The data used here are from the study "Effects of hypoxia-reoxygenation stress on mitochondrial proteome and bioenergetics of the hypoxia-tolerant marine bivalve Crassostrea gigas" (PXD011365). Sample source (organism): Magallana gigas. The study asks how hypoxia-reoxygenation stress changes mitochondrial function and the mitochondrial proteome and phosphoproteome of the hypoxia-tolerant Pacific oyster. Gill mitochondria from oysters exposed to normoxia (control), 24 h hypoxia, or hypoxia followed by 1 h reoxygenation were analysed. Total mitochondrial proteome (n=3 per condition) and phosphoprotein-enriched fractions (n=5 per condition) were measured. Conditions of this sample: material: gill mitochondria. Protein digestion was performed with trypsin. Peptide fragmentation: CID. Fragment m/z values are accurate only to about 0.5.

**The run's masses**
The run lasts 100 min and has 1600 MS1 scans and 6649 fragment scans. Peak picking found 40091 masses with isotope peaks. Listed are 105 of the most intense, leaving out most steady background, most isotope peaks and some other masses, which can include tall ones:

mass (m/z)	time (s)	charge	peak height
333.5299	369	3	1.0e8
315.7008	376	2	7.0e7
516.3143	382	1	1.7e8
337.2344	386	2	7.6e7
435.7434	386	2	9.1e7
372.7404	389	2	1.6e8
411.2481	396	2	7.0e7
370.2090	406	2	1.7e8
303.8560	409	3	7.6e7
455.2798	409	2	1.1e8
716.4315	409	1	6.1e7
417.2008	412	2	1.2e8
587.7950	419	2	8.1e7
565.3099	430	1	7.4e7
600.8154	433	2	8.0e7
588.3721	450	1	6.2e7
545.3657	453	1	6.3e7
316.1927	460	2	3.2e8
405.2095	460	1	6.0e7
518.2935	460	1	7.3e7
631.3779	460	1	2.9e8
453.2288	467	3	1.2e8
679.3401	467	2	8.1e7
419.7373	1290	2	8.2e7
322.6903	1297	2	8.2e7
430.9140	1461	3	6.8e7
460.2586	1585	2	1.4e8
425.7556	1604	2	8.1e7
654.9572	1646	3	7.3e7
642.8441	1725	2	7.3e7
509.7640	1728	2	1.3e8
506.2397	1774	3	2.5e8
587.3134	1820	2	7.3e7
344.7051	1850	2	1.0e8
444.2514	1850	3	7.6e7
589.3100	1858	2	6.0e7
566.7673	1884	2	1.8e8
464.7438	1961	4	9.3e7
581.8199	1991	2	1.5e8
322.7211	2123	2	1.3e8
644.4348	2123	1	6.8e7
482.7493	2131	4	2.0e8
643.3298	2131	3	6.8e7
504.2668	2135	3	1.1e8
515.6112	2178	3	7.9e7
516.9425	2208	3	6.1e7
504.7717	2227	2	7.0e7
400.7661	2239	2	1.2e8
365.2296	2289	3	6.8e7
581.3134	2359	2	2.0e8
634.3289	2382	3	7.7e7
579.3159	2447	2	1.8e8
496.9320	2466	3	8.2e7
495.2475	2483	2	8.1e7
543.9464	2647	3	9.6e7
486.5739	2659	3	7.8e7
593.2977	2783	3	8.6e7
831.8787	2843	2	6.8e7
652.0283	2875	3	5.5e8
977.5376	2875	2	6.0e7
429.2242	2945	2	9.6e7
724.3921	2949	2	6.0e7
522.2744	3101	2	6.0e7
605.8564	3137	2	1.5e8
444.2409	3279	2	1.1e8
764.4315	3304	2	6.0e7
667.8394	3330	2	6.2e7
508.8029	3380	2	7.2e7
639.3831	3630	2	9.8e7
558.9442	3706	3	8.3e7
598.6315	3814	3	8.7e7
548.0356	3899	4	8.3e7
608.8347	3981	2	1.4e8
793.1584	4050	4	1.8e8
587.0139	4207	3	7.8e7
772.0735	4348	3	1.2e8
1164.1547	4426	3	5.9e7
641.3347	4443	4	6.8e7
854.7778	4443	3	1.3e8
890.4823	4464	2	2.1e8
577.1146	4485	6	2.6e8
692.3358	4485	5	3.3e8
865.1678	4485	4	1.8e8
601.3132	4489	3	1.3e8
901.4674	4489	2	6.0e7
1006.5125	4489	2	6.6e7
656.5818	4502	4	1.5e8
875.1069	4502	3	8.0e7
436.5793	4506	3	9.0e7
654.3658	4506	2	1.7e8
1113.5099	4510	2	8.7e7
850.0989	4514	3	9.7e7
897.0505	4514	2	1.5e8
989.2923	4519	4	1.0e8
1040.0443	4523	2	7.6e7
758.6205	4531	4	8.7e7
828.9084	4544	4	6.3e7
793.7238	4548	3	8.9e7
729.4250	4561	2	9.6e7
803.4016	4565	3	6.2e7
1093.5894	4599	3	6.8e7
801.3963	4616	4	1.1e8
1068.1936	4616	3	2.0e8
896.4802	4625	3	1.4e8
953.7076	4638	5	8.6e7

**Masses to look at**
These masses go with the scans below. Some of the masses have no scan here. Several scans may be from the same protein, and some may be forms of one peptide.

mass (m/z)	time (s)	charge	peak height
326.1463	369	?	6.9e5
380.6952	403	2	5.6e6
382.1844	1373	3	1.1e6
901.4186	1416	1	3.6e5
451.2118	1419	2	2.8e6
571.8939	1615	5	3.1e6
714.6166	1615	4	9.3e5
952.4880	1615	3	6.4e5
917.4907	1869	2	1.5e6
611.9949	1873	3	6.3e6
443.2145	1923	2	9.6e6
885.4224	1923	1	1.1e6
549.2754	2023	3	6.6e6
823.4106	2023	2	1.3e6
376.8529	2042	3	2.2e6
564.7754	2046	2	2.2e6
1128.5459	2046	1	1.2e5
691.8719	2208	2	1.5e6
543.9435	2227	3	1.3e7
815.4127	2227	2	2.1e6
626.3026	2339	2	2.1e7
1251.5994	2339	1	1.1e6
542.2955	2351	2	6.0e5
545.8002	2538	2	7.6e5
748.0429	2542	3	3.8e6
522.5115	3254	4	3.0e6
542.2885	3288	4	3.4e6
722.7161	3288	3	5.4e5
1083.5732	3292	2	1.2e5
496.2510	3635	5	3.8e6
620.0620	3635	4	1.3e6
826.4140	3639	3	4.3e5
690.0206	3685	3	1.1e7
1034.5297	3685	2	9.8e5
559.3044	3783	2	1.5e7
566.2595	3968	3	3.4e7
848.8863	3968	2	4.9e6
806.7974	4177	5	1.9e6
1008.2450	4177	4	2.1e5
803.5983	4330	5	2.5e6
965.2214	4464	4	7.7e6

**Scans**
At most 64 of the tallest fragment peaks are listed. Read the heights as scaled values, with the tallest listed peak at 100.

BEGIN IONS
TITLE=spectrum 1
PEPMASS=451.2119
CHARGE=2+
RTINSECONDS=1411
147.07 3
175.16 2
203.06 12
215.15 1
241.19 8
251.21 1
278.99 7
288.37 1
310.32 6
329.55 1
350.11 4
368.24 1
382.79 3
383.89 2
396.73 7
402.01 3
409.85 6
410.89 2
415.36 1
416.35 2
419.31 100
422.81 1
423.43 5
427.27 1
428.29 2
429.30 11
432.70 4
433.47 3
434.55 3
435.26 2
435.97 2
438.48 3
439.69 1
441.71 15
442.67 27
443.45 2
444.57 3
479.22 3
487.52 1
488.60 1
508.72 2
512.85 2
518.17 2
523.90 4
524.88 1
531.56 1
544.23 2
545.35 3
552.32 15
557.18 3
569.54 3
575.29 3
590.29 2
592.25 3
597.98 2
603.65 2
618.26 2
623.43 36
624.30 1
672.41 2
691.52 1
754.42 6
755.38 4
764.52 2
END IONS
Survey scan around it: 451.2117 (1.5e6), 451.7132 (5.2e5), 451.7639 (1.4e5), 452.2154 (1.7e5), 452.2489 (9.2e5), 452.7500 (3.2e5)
Ions assigned:
ion	m/z
y(1) +K	147.07
y(2) +Y	310.32
y(3) +I	423.43
y(4) +E	552.32
y(5) +A	623.43
y(6) +M	754.42
b(2) +M[+15.9949]M	278.99
b(3) +A	350.11
b(4) +E	479.22
b(5) +I	592.25
y(5) isotope	624.30
Suggested sequence: M[+15.9949]MAEIYK, highly likely, 95%
Protein: cathepsin X (A0A8W8K2C9, Magallana gigas)

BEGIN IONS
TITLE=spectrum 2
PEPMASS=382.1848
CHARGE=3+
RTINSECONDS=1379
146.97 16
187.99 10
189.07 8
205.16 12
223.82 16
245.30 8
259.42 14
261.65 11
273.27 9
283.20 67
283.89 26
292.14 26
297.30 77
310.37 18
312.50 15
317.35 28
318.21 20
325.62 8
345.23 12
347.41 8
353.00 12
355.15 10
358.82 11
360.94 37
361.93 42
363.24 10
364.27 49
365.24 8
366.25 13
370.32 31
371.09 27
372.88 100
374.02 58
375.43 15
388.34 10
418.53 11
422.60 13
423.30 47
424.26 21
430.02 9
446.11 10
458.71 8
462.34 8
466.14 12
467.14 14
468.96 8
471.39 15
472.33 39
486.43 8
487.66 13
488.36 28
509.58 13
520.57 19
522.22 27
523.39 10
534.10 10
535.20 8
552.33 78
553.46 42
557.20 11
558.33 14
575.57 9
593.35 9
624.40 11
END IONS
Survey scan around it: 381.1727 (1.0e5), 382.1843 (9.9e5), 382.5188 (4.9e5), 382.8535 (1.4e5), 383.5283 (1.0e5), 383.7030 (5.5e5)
Relative to scan 1, this peptide measures about 243.12 Da heavier. The peaks in common include scan 1's y(3) and y(4). Moved by the same mass: that scan's b(2) to 522.22 (b(4) here), b(3) to 593.35 (b(5) here).
Ions assigned:
ion	m/z
y(3) +IYK	423.30
y(4) +E	552.33
b(4)	522.22
b(4)++	261.65
b(5) +A	593.35
b(5)++	297.30
b(6)++ +E	361.93
a(3)	363.24
b(4) isotope	523.39
Suggested sequence: DKM[+15.9949]MAEIYK, about even, 60%; DKMM[+15.9949]AEIYK, less likely, 35%
Protein: cathepsin X (A0A8W8K2C9, Magallana gigas)

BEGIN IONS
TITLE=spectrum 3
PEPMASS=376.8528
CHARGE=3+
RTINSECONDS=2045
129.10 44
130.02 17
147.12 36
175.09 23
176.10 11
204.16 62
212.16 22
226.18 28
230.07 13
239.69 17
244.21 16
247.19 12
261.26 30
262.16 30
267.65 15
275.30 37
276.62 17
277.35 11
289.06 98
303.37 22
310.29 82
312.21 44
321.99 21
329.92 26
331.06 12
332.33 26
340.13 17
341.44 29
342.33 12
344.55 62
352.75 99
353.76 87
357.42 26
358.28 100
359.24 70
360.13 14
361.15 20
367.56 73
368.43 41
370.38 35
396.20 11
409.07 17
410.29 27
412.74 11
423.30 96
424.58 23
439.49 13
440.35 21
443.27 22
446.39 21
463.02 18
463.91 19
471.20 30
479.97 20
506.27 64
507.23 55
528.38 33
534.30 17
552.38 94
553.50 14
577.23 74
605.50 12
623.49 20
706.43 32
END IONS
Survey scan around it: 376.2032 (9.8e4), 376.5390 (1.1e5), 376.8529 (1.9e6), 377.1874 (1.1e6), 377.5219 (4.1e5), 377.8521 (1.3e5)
Relative to scan 1, the neutral mass is about 227.13 Da heavier. Recurring here: that scan's y(1), y(2), y(3), y(4) and y(5). Shifted by that mass: that scan's b(2) to 506.27 (b(4) here), b(3) to 577.23 (b(5) here), b(4) to 706.43 (b(6) here).
Ions assigned:
ion	m/z
y(1) +K	147.12
y(2) +Y	310.29
y(3) +I	423.30
y(4) +E	552.38
y(4)++	276.62
y(5) +A	623.49
y(5)++	312.21
y(7)++ +MM	443.27
b(2) +DK	244.21
b(4) +MM	506.27
b(5) +A	577.23
b(5)++	289.06
b(6) +E	706.43
b(7)++ +I	410.29
b(2)-H2O	226.18
y(4) isotope	553.50
Suggested sequence: DKMMAEIYK, almost certain, 99%
Protein: cathepsin X (A0A8W8K2C9, Magallana gigas)

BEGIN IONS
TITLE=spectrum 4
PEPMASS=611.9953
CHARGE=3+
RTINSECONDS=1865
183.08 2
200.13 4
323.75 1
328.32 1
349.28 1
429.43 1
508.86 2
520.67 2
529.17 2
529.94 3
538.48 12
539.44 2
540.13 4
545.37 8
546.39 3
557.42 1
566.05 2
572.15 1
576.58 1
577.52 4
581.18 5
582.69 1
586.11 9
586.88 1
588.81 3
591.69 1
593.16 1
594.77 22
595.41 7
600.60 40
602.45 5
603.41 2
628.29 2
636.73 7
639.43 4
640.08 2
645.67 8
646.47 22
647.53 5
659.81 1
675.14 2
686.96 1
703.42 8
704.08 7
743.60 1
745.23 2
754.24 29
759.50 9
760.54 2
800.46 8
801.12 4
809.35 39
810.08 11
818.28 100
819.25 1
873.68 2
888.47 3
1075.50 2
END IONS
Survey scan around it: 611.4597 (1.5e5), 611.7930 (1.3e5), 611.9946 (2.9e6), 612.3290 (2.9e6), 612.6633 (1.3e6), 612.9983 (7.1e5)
Ions assigned:
ion	m/z
y(5)	545.37
y(6) +T	646.47
y(7) +I	759.50
y(8) +E	888.47
y(11)++ +FNK	639.43
y(12)++ +A	675.14
y(13)++ +G	703.42
y(14)++ +T	754.24
b(2) +AQ	200.13
b(10)	1075.50
b(10)++	538.48
b(11)++ +I	594.77
b(8)-H2O	800.46
b(11)-H2O++	586.11
y(15)++ or b(8)	818.28
y(5) isotope	546.39
y(6) isotope	647.53
y(7) isotope	760.54
Suggested sequence: AQQTGAFNKEITPVTTK, almost certain, 99%
Protein: a variant or close relative of 3-ketoacyl-CoA thiolase B, peroxisomal (A0A8W8MCJ4, Magallana gigas)

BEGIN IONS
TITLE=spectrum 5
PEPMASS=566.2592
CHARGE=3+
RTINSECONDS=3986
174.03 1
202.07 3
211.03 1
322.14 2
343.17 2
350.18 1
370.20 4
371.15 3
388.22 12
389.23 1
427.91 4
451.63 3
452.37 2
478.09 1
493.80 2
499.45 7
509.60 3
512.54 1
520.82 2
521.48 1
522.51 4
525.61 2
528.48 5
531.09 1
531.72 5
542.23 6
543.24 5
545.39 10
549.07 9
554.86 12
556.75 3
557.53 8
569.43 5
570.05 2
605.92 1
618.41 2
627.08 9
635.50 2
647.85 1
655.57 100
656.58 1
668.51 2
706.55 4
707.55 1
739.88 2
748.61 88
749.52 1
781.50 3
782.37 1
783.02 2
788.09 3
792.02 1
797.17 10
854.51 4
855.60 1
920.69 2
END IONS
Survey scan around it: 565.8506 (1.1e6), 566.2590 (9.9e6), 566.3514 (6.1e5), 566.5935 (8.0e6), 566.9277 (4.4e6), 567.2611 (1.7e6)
Ions assigned:
ion	m/z
y(5)	668.51
y(6) +E	797.17
y(7) +G	854.51
y(7)++	427.91
y(8)++ +W	520.82
y(9)++ +P	569.43
y(10)++ +D	627.08
y(11)++ +G	655.57
y(12)++ +W	748.61
b(2) +NS	202.07
b(3) +W	388.22
b(3)-H2O	370.20
b(5)-H2O	542.23
b(3) isotope	389.23
y(7) isotope	855.60
Suggested sequence: NSWGDPWGEHGWLR, almost certain, 99%
Protein: cathepsin X (A0A8W8K2C9, Magallana gigas)

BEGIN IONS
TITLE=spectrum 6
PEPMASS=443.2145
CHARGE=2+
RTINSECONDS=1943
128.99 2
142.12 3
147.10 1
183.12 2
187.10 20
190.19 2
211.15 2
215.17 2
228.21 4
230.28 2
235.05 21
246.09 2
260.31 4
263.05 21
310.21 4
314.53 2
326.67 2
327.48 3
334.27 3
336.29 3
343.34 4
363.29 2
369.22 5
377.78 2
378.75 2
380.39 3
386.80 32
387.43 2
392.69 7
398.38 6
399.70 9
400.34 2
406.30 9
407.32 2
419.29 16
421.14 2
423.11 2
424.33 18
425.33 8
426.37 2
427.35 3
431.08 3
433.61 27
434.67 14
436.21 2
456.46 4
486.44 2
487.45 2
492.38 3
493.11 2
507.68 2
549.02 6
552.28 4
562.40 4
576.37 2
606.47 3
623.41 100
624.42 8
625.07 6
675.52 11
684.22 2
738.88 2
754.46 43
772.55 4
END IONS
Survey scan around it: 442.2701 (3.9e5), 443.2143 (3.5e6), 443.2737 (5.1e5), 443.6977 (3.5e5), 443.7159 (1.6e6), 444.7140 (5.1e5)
Against scan 1, the neutral mass is about 15.99 Da lighter. The peaks in common include scan 1's y(2), y(3), y(4), y(5) and y(6). Shifted by that mass: that scan's b(2) to 263.05, b(3) to 334.27.
Ions assigned:
ion	m/z
y(2) +YK	310.21
y(3) +I	423.11
y(4) +E	552.28
y(5) +A	623.41
y(6) +M	754.46
b(2) +MM	263.05
b(3) +A	334.27
y(3)-NH3	406.30
a(2)	235.05
y(3)-NH3 isotope	407.32
y(5) isotope	624.42
Suggested sequence: MMAEIYK, almost certain, 99%
Protein: cathepsin X (A0A8W8K2C9, Magallana gigas)

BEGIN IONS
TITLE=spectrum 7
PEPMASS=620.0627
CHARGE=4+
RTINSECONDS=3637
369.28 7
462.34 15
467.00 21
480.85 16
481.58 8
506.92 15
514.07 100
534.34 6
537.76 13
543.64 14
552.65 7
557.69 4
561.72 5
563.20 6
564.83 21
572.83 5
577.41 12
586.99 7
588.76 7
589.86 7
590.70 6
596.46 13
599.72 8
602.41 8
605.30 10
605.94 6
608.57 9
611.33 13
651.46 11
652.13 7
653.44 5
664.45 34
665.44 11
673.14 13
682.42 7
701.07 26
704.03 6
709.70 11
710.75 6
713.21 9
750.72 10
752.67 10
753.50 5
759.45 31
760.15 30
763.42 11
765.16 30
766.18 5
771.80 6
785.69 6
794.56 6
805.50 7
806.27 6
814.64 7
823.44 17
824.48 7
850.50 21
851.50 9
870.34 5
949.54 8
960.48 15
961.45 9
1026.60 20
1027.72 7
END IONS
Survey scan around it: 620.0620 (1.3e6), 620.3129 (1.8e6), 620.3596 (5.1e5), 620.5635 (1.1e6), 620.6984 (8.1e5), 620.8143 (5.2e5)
Ions assigned:
ion	m/z
y(4)	462.34
y(5) +D	577.41
y(6) +S	664.45
y(7) +V	763.42
y(8) +S	850.50
y(9) +V	949.54
y(12)++ +EVK	653.44
y(14)++ +PD	759.45
y(14)+++	506.92
b(7)	823.44
b(8) +H	960.48
b(8)++	480.85
b(10)++ +PD	586.99
b(11)++ +E	651.46
b(12)++ +V	701.07
b(13)++ +K	765.16
b(14)++ +V	814.64
b(14)+++	543.64
b(5)-NH3	602.41
y(6) isotope	665.44
b(7) isotope	824.48
y(8) isotope	851.50
b(8) isotope	961.45
Suggested sequence: SFRLDGFHPDEVKVSVSDGMVR, almost certain, 99%
Protein: Heat shock protein beta-1 (CGI_10017582, K1R1K6, Magallana gigas)

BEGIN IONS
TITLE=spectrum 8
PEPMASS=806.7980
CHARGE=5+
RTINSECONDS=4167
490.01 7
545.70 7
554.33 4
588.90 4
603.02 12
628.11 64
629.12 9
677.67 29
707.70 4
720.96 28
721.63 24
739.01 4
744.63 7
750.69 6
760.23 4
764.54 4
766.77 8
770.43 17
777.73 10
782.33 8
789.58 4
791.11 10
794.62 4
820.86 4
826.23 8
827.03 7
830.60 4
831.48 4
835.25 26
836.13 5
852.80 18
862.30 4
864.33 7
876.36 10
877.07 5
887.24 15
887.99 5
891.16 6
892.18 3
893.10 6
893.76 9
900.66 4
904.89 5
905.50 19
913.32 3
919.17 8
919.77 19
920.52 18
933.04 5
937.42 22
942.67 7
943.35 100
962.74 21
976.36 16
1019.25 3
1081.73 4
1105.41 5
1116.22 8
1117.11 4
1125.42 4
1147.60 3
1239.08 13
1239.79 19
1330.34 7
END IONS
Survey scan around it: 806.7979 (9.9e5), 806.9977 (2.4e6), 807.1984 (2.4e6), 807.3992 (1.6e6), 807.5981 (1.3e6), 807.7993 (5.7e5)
Ions assigned:
ion	m/z
y(10)++	628.11
y(11)++ +V	677.67
y(12)++ +S	720.96
y(13)++ +L	777.73
y(14)++ +D	835.25
y(20)+++	791.11
y(22)+++ +GQ	852.80
y(23)+++ +A	876.36
y(24)+++ +E	919.17
b(10)	1105.41
b(11)++ +V	603.02
b(20)++	1081.73
b(23)++ +SLD	1239.08
b(21)-H2O++	1116.22
Suggested sequence: AITQGDEDM[+15.9949]QVAEAGQPFKESLDLSVFEPDHINVKR, almost certain, 98%
Protein: Heat shock protein beta-1 (CGI_10017582, K1R1K6, Magallana gigas)

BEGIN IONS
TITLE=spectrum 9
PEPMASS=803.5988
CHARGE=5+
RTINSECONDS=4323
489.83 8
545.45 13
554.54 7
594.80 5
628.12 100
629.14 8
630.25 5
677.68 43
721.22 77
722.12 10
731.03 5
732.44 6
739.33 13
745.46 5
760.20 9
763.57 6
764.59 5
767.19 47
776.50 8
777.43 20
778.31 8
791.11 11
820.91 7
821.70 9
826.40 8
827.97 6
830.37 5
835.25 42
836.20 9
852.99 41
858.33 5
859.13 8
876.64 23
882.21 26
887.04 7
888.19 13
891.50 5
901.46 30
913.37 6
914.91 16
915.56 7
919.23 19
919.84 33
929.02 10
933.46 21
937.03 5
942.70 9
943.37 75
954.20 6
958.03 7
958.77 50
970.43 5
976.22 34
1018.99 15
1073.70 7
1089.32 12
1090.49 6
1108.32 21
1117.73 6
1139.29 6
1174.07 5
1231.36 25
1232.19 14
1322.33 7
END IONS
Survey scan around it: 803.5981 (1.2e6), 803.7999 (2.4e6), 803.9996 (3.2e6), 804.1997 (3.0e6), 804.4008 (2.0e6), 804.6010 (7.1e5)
Compared with scan 8, the neutral mass is about 16.00 Da lighter. The peaks in common include scan 8's y(10)++, y(11)++, y(12)++, y(13)++, y(14)++, y(20)+++ and y(24)+++. Moved by the same mass, divided by the ion's charge: scan 8's b(10) to 1089.32, b(20)++ to 1073.70, b(23)++ to 1231.36.
Ions assigned:
ion	m/z
y(8)++	489.83
y(9)++ +E	554.54
y(10)++ +F	628.12
y(11)++ +V	677.68
y(12)++ +S	721.22
y(13)++ +L	777.43
y(14)++ +D	835.25
y(15)++ +L	891.50
y(20)+++	791.11
y(24)+++	919.23
y(26)+++ +VA	976.22
b(8)	830.37
b(10) +MQ	1089.32
b(20)++	1073.70
b(23)++ +SLD	1231.36
a(9)	933.46
b(10)++ or y(9)-H2O++	545.45
b(10) isotope	1090.49
Suggested sequence: AITQGDEDMQVAEAGQPFKESLDLSVFEPDHINVKR, highly likely, 90%
Protein: Heat shock protein beta-1 (CGI_10017582, K1R1K6, Magallana gigas)

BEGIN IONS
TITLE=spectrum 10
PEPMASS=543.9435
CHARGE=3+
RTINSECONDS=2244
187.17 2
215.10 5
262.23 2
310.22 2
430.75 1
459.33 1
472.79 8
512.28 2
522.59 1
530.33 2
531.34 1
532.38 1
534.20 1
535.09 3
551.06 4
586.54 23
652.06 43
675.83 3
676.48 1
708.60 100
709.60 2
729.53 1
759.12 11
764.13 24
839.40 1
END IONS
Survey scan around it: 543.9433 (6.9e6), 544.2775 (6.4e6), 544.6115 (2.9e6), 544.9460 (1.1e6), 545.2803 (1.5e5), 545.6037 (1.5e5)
Ions assigned:
ion	m/z
y(9)++	551.06
y(10)++ +A	586.54
y(11)++ +M	652.06
y(12)++ +I	708.60
y(12)+++	472.79
y(13)++ +T	759.12
b(2) +LT	215.10
b(5) +IMA	530.33
b(3)-H2O	310.22
b(5)-H2O	512.28
b(12)-H2O++	675.83
Suggested sequence: LTIMAPTRPEEEDK, highly likely, 90%
Protein: Heat shock protein beta-1 (CGI_10017582, K1R1K6, Magallana gigas)

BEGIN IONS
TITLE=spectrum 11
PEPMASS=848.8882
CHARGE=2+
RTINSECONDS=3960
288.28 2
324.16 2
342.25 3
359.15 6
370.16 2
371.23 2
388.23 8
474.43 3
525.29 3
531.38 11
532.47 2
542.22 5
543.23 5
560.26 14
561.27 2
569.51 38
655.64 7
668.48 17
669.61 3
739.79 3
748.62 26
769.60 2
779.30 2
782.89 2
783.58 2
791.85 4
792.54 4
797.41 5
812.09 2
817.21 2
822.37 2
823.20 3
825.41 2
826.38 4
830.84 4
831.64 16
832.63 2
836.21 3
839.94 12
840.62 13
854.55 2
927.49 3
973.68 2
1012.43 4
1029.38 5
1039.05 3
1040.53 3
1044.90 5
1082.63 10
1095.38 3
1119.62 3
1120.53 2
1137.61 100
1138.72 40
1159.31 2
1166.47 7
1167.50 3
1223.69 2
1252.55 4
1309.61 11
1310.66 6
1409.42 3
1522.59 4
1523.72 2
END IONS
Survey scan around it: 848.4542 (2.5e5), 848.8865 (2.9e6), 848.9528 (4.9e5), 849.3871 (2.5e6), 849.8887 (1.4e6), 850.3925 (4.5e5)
The same neutral mass as scan 5, in a different charge state and at about the same time. Recurring here: that scan's b(3), y(5), y(6), y(7), y(9)++ and y(12)++.
Ions assigned:
ion	m/z
y(2) +LR	288.28
y(3) +W	474.43
y(4) +G	531.38
y(5) +H	668.48
y(6) +E	797.41
y(7) +G	854.55
y(8) +W	1040.53
y(9) +P	1137.61
y(9)++	569.51
y(10) +D	1252.55
y(11) +G	1309.61
y(12)++ +W	748.62
y(13)++ +S	791.85
b(3) +NSW	388.23
b(5) +GD	560.26
b(9)	1029.38
b(10) +H	1166.47
b(13) +GWL	1522.59
y(9)-H2O	1119.62
b(3)-H2O	370.16
b(3)-NH3	371.23
b(5)-H2O	542.22
b(7)-H2O	825.41
b(7)-NH3	826.38
b(9)-NH3	1012.43
prec-H2O++	839.94
prec-NH3++	840.62
y(4) isotope	532.47
b(5) isotope	561.27
y(5) isotope	669.61
y(9) isotope	1138.72
b(10) isotope	1167.50
y(11) isotope	1310.66
b(13) isotope	1523.72
Suggested sequence: NSWGDPWGEHGWLR, almost certain, 99%
Protein: cathepsin X (A0A8W8K2C9, Magallana gigas)

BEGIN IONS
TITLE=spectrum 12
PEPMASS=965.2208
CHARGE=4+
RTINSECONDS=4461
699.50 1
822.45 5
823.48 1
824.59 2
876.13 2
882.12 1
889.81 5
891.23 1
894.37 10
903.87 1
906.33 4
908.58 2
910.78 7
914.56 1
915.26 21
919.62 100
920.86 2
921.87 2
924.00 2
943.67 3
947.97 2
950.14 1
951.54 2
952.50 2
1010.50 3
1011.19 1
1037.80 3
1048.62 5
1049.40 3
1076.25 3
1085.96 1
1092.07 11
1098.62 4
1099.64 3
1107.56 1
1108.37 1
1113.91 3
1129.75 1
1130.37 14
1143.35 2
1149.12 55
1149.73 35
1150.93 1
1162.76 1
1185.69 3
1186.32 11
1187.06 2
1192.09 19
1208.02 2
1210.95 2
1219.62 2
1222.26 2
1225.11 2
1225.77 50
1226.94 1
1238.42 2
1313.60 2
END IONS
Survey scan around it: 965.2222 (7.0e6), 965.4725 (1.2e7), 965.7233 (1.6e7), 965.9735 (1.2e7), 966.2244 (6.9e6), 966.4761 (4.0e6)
Ions assigned:
ion	m/z
y(7)	822.45
y(8) +E	951.54
y(30)+++	1130.37
y(31)+++ +G	1149.12
y(7) isotope	823.48
Suggested sequence: AITQGDEDMQVAEAGQPFKESLDLSVFEPDHINVK, highly likely, 90%
Protein: Heat shock protein beta-1 (CGI_10017582, K1R1K6, Magallana gigas)

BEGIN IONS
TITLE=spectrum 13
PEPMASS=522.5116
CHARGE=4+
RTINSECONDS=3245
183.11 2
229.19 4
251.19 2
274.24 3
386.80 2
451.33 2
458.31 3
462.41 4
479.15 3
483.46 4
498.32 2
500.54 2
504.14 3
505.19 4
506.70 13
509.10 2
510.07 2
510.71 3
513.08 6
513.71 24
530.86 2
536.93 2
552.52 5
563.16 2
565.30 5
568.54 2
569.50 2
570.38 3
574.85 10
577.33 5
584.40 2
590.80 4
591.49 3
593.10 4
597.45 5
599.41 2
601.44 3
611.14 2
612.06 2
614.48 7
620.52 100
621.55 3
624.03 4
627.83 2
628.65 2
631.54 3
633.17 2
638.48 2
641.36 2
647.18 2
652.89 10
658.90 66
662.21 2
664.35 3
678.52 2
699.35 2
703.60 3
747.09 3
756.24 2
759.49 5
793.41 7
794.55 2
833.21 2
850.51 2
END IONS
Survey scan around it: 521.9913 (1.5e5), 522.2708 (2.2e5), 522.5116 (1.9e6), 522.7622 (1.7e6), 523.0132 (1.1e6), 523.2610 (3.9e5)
Against scan 7, the neutral mass is about 390.20 Da lighter. Shared peaks include that scan's y(4), y(5), y(6), y(14)++ and y(14)+++. Moved by the same mass: scan 7's b(8) to 570.38 (b(5) here).
Ions assigned:
ion	m/z
y(2) +VR	274.24
y(4) +GM	462.41
y(5) +D	577.33
y(6) +S	664.35
y(14)++	759.49
y(14)+++	506.70
y(17)+++ +GFH	620.52
y(18)+++ +D	658.90
b(2) +LD	229.19
b(5) +GFH	570.38
y(18)-H2O+++ or y(12)++	652.89
Suggested sequence: LDGFHPDEVKVSVSDGMVR, almost certain, 99%
Protein: Heat shock protein beta-1 (CGI_10017582, K1R1K6, Magallana gigas)

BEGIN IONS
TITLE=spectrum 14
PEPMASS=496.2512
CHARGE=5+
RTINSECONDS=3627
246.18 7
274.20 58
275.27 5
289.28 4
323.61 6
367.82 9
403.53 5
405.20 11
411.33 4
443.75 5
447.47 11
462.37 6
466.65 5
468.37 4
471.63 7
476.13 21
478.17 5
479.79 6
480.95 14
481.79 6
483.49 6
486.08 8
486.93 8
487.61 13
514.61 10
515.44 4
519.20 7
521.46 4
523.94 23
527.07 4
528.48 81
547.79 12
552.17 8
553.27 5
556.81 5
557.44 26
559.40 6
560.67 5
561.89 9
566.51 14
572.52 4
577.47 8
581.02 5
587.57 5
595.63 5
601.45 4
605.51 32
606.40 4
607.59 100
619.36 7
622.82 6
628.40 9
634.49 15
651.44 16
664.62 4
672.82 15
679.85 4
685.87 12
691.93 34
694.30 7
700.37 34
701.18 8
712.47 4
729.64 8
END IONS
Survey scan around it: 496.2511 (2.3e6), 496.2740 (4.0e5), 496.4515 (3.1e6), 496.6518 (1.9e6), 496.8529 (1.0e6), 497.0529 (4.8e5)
Same neutral mass as scan 7, at another charge and at about the same time. The peaks in common include scan 7's b(8)++, b(11)++ and y(4).
Ions assigned:
ion	m/z
y(2) +VR	274.20
y(3) +M	405.20
y(4) +G	462.37
b(5)	619.36
b(8)++ +GFH	480.95
b(11)++ +PDE	651.44
b(16)+++	605.51
b(17)+++ +S	634.49
b(18)+++ +D	672.82
b(19)+++ or b(12)-H2O++	691.93
Suggested sequence: SFRLDGFHPDEVKVSVSDGMVR, almost certain, 99%
Protein: Heat shock protein beta-1 (CGI_10017582, K1R1K6, Magallana gigas)

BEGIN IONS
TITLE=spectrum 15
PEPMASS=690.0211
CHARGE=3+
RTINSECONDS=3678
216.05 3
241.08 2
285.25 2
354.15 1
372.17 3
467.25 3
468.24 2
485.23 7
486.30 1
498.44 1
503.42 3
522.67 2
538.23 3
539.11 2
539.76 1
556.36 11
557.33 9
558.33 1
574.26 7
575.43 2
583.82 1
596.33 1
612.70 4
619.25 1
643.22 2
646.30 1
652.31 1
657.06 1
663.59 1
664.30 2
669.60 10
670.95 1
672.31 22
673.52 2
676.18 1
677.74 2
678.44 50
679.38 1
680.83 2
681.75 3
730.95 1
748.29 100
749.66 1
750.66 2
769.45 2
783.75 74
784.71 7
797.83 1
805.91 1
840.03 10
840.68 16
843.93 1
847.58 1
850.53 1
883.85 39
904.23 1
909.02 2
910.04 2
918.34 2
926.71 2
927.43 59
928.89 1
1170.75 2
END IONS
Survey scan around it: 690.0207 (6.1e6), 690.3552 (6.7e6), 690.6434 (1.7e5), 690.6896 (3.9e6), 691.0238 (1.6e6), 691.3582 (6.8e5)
Ions assigned:
ion	m/z
y(10)	1170.75
y(13)++ +PIN	748.29
y(14)++ +A	783.75
y(15)++ +L	840.03
y(16)++ +S	883.85
y(17)++ +S	927.43
b(2) +NT	216.05
b(5) +SSL	503.42
b(6) +A	574.26
b(4)-H2O	372.17
b(5)-H2O	485.23
b(6)-H2O	556.36
b(5)-H2O isotope	486.30
b(6) isotope	575.43
Suggested sequence: NTSSLAPINPSVFEHDLAR, almost certain, 99%
Protein: 3-ketoacyl-CoA thiolase B, peroxisomal (A0A8W8MCJ4, Magallana gigas)

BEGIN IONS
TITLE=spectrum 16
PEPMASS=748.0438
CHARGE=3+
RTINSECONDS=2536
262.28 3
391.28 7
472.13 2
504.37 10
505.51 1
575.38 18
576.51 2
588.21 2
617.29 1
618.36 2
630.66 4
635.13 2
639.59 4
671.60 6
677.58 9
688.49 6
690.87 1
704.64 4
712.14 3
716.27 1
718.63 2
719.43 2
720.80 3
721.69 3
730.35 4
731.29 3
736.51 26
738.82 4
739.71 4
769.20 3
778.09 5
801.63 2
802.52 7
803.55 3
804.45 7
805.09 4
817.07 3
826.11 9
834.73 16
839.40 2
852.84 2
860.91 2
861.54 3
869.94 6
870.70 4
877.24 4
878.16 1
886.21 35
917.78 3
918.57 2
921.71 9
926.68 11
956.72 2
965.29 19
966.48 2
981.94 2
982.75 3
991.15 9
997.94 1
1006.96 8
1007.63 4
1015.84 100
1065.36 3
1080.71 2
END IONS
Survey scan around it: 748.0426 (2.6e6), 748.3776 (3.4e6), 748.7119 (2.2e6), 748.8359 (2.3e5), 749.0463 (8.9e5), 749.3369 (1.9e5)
Ions assigned:
ion	m/z
y(2) +SR	262.28
y(3) +E	391.28
y(4) +I	504.37
y(5) +A	575.38
y(6) +L	688.49
y(7) +N	802.52
y(15)++	804.45
y(16)++ +Y	886.21
y(17)++ +A	921.71
y(18)++ +S	965.29
y(19)++ +T	1015.84
y(19)+++	677.58
b(13)++	639.59
b(15)++ +YN	778.09
b(16)++ +L	834.73
b(17)++ +A	869.94
b(18)++ +I	926.68
b(19)++ +E	991.15
y(4) isotope	505.51
y(5) isotope	576.51
y(7) isotope	803.55
Suggested sequence: IVTSAYNGGKGNDYNLAIESR, almost certain, 99%
Protein: cathepsin X (A0A8W8K2C9, Magallana gigas)

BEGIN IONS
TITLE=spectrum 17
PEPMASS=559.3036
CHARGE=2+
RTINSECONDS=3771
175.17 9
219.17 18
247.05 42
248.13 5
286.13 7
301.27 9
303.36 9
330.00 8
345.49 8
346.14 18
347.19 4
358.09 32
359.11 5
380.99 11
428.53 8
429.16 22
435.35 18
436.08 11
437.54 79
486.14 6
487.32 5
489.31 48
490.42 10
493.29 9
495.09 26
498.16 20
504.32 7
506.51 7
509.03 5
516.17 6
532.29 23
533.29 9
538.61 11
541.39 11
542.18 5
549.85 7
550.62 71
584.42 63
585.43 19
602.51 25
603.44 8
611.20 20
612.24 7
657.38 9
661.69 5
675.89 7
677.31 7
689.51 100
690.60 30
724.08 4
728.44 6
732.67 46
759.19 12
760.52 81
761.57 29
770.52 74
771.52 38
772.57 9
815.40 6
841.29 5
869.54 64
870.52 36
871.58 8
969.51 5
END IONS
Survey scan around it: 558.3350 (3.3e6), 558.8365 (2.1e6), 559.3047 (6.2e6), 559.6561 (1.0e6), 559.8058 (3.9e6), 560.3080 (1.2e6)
Ions assigned:
ion	m/z
y(1) +R	175.17
y(2) +K	303.36
y(3) +W	489.31
y(4) +L	602.51
y(5) +S	689.51
y(5)++	345.49
y(6) +A	760.52
y(6)++	380.99
y(7)++ +L	437.54
y(8)++ +D	495.09
b(3) +[+42.0106]-SDL	358.09
b(4) +A	429.16
b(5) +S	516.17
b(7) +LW	815.40
y(2)-NH3	286.13
b(5)-H2O	498.16
b(6)-H2O	611.20
prec-H2O++	550.62
b(3) isotope	359.11
y(3) isotope	490.42
y(4) isotope	603.44
b(6)-H2O isotope	612.24
y(5) isotope	690.60
y(6) isotope	761.57
Suggested sequence: [+42.0106]-SDLASLWKR, almost certain, 99%
Protein: Phosphagen kinase N-terminal domain-containing protein (A0A8W8JKH7, Magallana gigas)

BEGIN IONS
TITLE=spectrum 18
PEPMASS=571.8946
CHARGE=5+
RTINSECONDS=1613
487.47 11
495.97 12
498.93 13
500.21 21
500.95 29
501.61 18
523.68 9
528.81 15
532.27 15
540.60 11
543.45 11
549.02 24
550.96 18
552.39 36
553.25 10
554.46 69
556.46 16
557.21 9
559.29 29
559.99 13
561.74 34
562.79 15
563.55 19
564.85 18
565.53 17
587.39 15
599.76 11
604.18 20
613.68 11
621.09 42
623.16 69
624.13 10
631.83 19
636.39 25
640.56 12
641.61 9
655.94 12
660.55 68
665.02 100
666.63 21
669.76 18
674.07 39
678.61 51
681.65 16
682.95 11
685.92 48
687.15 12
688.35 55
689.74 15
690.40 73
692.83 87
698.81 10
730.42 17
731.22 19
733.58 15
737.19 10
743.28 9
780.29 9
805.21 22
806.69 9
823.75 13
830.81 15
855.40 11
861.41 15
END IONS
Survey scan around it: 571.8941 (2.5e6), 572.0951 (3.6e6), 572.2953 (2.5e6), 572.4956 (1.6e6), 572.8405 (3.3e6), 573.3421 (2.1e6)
Ions assigned:
ion	m/z
y(6)	688.35
b(5)	559.29
b(13)++	698.81
b(15)++ +SK	806.69
b(7) or y(13)++	730.42
Suggested sequence: VTDKDGNEHTVTVSKDEGVRPTTLEK, almost certain, 99%
Protein: 3-ketoacyl-CoA thiolase B, peroxisomal (A0A8W8MCJ4, Magallana gigas)

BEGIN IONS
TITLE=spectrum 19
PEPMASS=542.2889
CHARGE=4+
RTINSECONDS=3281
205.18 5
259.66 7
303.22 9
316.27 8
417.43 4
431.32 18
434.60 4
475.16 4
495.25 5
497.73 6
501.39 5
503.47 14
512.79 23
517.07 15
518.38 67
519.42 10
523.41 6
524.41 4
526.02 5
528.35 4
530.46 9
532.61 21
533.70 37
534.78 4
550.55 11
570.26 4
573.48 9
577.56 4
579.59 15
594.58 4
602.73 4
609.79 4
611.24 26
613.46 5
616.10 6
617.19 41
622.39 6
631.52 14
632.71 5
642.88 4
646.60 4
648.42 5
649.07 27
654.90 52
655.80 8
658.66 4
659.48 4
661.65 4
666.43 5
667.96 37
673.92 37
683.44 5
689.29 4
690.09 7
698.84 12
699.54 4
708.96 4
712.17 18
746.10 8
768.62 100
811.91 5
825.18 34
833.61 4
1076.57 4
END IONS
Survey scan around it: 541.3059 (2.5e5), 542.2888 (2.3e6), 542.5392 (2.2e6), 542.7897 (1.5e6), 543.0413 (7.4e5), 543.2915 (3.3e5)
Ions assigned:
ion	m/z
y(2) +QR	303.22
y(3) +Q	431.32
y(4) +S	518.38
y(5) +L	631.52
y(15)+++	617.19
y(16)+++ +I	654.90
y(17)+++ +G	673.92
b(2) +FG	205.18
b(7)	833.61
b(9) +QD	1076.57
b(12)++ +KFA	712.17
b(13)++ +L	768.62
b(13)+++	512.79
b(14)++ +L	825.18
b(14)+++	550.55
b(15)+++ +S	579.59
y(5)-H2O	613.46
y(15)-H2O+++	611.24
y(4) isotope	519.42
y(5) isotope	632.71
Suggested sequence: FGITREEQDKFALLSQQR, almost certain, 99%
Protein: 3-ketoacyl-CoA thiolase B, peroxisomal (A0A8W8MCJ4, Magallana gigas)

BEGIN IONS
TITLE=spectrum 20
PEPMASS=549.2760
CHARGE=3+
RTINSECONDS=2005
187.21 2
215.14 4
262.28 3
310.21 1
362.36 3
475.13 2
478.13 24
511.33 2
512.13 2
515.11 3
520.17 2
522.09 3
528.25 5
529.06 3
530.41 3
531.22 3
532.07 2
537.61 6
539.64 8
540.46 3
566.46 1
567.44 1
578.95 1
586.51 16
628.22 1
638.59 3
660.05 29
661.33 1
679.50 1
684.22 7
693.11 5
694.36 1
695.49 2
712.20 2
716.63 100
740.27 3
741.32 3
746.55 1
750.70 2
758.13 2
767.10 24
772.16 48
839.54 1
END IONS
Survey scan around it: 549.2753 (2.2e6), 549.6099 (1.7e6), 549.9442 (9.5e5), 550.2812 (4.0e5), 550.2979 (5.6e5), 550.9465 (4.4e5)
Relative to scan 10, the neutral mass is about 16.00 Da heavier. The peaks in common include scan 10's b(2) and y(10)++. Moved by the same mass, divided by the ion's charge: that scan's y(11)++ to 660.05, y(12)++ to 716.63, y(12)+++ to 478.13, y(13)++ to 767.10.
Ions assigned:
ion	m/z
y(2) +DK	262.28
y(10)++	586.51
y(11)++ +M[+15.9949]	660.05
y(12)++ +I	716.63
y(12)+++	478.13
y(13)++ +T	767.10
b(2) +LT	215.14
b(4) +IM[+15.9949]	475.13
b(12)++	693.11
b(5)-H2O	528.25
Suggested sequence: LTIM[+15.9949]APTRPEEEDK, almost certain, 99%
Protein: Heat shock protein beta-1 (CGI_10017582, K1R1K6, Magallana gigas)

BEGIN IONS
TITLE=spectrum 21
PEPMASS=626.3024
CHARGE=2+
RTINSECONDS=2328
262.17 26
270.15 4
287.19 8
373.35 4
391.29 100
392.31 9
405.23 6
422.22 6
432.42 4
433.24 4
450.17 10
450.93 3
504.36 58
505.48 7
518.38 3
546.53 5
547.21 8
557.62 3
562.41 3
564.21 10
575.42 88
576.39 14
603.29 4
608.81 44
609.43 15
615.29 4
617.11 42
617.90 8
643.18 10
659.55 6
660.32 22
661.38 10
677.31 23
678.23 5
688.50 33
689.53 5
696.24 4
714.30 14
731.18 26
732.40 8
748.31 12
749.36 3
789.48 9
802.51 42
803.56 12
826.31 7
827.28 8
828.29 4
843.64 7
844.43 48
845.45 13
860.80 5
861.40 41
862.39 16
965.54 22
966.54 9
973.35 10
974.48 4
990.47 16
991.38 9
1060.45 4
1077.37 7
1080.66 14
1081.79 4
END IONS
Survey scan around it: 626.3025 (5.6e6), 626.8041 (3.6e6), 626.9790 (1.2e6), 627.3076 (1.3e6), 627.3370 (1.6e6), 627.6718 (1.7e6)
Compared with scan 16, the neutral mass is about 990.52 Da lighter. Shared peaks include that scan's y(2), y(3), y(4), y(5), y(6) and y(7).
Ions assigned:
ion	m/z
y(2) +SR	262.17
y(3) +E	391.29
y(4) +I	504.36
y(5) +A	575.42
y(6) +L	688.50
y(7) +N	802.51
y(8) +Y	965.54
y(9) +D	1080.66
b(3) +GND	287.19
b(4) +Y	450.17
b(5) +N	564.21
b(6) +L	677.31
b(7) +A	748.31
b(8) +I	861.40
b(9) +E	990.47
b(10) +S	1077.37
b(3)-NH3	270.15
b(5)-NH3	547.21
b(6)-NH3	660.32
b(8)-NH3	844.43
b(10)-NH3	1060.45
a(4)	422.22
prec-H2O++	617.11
y(3) isotope	392.31
y(4) isotope	505.48
y(5) isotope	576.39
b(6)-NH3 isotope	661.38
b(6) isotope	678.23
y(6) isotope	689.53
b(7) isotope	749.36
y(7) isotope	803.56
b(8)-NH3 isotope	845.45
b(8) isotope	862.39
y(8) isotope	966.54
b(9) isotope	991.38
y(9) isotope	1081.79
Suggested sequence: GNDYNLAIESR, almost certain, 99%
Protein: cathepsin X (A0A8W8K2C9, Magallana gigas)

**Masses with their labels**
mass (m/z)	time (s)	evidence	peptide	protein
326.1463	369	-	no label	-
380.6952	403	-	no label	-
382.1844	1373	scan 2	DKM[+15.9949]MAEIYK (site uncertain)	cathepsin X (A0A8W8K2C9)
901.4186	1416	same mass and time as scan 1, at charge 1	M[+15.9949]MAEIYK	cathepsin X (A0A8W8K2C9)
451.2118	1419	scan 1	M[+15.9949]MAEIYK	cathepsin X (A0A8W8K2C9)
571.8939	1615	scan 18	VTDKDGNEHTVTVSKDEGVRPTTLEK	3-ketoacyl-CoA thiolase B, peroxisomal (A0A8W8MCJ4)
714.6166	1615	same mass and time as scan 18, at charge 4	VTDKDGNEHTVTVSKDEGVRPTTLEK	3-ketoacyl-CoA thiolase B, peroxisomal (A0A8W8MCJ4)
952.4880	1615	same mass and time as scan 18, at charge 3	VTDKDGNEHTVTVSKDEGVRPTTLEK	3-ketoacyl-CoA thiolase B, peroxisomal (A0A8W8MCJ4)
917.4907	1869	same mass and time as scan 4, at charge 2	AQQTGAFNKEITPVTTK	a variant or close relative of 3-ketoacyl-CoA thiolase B, peroxisomal (A0A8W8MCJ4)
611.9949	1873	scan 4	AQQTGAFNKEITPVTTK	a variant or close relative of 3-ketoacyl-CoA thiolase B, peroxisomal (A0A8W8MCJ4)
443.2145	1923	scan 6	MMAEIYK	cathepsin X (A0A8W8K2C9)
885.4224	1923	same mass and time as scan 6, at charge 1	MMAEIYK	cathepsin X (A0A8W8K2C9)
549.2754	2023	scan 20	LTIM[+15.9949]APTRPEEEDK	Heat shock protein beta-1 (K1R1K6)
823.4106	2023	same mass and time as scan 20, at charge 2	LTIM[+15.9949]APTRPEEEDK	Heat shock protein beta-1 (K1R1K6)
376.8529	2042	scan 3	DKMMAEIYK	cathepsin X (A0A8W8K2C9)
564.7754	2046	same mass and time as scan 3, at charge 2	DKMMAEIYK	cathepsin X (A0A8W8K2C9)
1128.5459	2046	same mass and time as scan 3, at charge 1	DKMMAEIYK	cathepsin X (A0A8W8K2C9)
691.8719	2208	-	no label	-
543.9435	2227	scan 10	LTIMAPTRPEEEDK	Heat shock protein beta-1 (K1R1K6)
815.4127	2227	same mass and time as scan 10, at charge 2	LTIMAPTRPEEEDK	Heat shock protein beta-1 (K1R1K6)
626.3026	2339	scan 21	GNDYNLAIESR	cathepsin X (A0A8W8K2C9)
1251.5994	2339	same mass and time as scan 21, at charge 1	GNDYNLAIESR	cathepsin X (A0A8W8K2C9)
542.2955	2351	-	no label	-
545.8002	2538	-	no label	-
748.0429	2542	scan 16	IVTSAYNGGKGNDYNLAIESR	cathepsin X (A0A8W8K2C9)
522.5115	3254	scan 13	LDGFHPDEVKVSVSDGMVR	Heat shock protein beta-1 (K1R1K6)
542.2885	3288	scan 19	FGITREEQDKFALLSQQR	3-ketoacyl-CoA thiolase B, peroxisomal (A0A8W8MCJ4)
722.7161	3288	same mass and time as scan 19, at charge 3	FGITREEQDKFALLSQQR	3-ketoacyl-CoA thiolase B, peroxisomal (A0A8W8MCJ4)
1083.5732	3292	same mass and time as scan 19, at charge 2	FGITREEQDKFALLSQQR	3-ketoacyl-CoA thiolase B, peroxisomal (A0A8W8MCJ4)
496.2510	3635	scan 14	SFRLDGFHPDEVKVSVSDGMVR	Heat shock protein beta-1 (K1R1K6)
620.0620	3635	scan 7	SFRLDGFHPDEVKVSVSDGMVR	Heat shock protein beta-1 (K1R1K6)
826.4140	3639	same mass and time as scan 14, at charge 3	SFRLDGFHPDEVKVSVSDGMVR	Heat shock protein beta-1 (K1R1K6)
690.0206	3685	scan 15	NTSSLAPINPSVFEHDLAR	3-ketoacyl-CoA thiolase B, peroxisomal (A0A8W8MCJ4)
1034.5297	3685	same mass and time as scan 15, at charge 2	NTSSLAPINPSVFEHDLAR	3-ketoacyl-CoA thiolase B, peroxisomal (A0A8W8MCJ4)
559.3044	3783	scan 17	[+42.0106]-SDLASLWKR	Phosphagen kinase N-terminal domain-containing protein (A0A8W8JKH7)
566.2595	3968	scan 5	NSWGDPWGEHGWLR	cathepsin X (A0A8W8K2C9)
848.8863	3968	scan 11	NSWGDPWGEHGWLR	cathepsin X (A0A8W8K2C9)
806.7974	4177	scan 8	AITQGDEDM[+15.9949]QVAEAGQPFKESLDLSVFEPDHINVKR	Heat shock protein beta-1 (K1R1K6)
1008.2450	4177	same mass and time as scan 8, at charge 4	AITQGDEDM[+15.9949]QVAEAGQPFKESLDLSVFEPDHINVKR	Heat shock protein beta-1 (K1R1K6)
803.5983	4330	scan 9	AITQGDEDMQVAEAGQPFKESLDLSVFEPDHINVKR	Heat shock protein beta-1 (K1R1K6)
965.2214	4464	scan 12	AITQGDEDMQVAEAGQPFKESLDLSVFEPDHINVK	Heat shock protein beta-1 (K1R1K6)

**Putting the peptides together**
- Scans 1, 2, 3, 5, 6, 11, 16 and 21: 5 peptides of cathepsin X (A0A8W8K2C9, Magallana gigas). These scans cover residues 698-706 and 761-795 of its 807 residues.
- Scans 4, 15, 18 and 19: 4 peptides of 3-ketoacyl-CoA thiolase B, peroxisomal (A0A8W8MCJ4, Magallana gigas) or of its close relatives.
- Scans 7, 8, 9, 10, 12, 13, 14 and 20: 5 peptides of Heat shock protein beta-1 (CGI_10017582, K1R1K6, Magallana gigas). These scans cover residues 55-76, 144-179 and 228-241 of its 241 residues.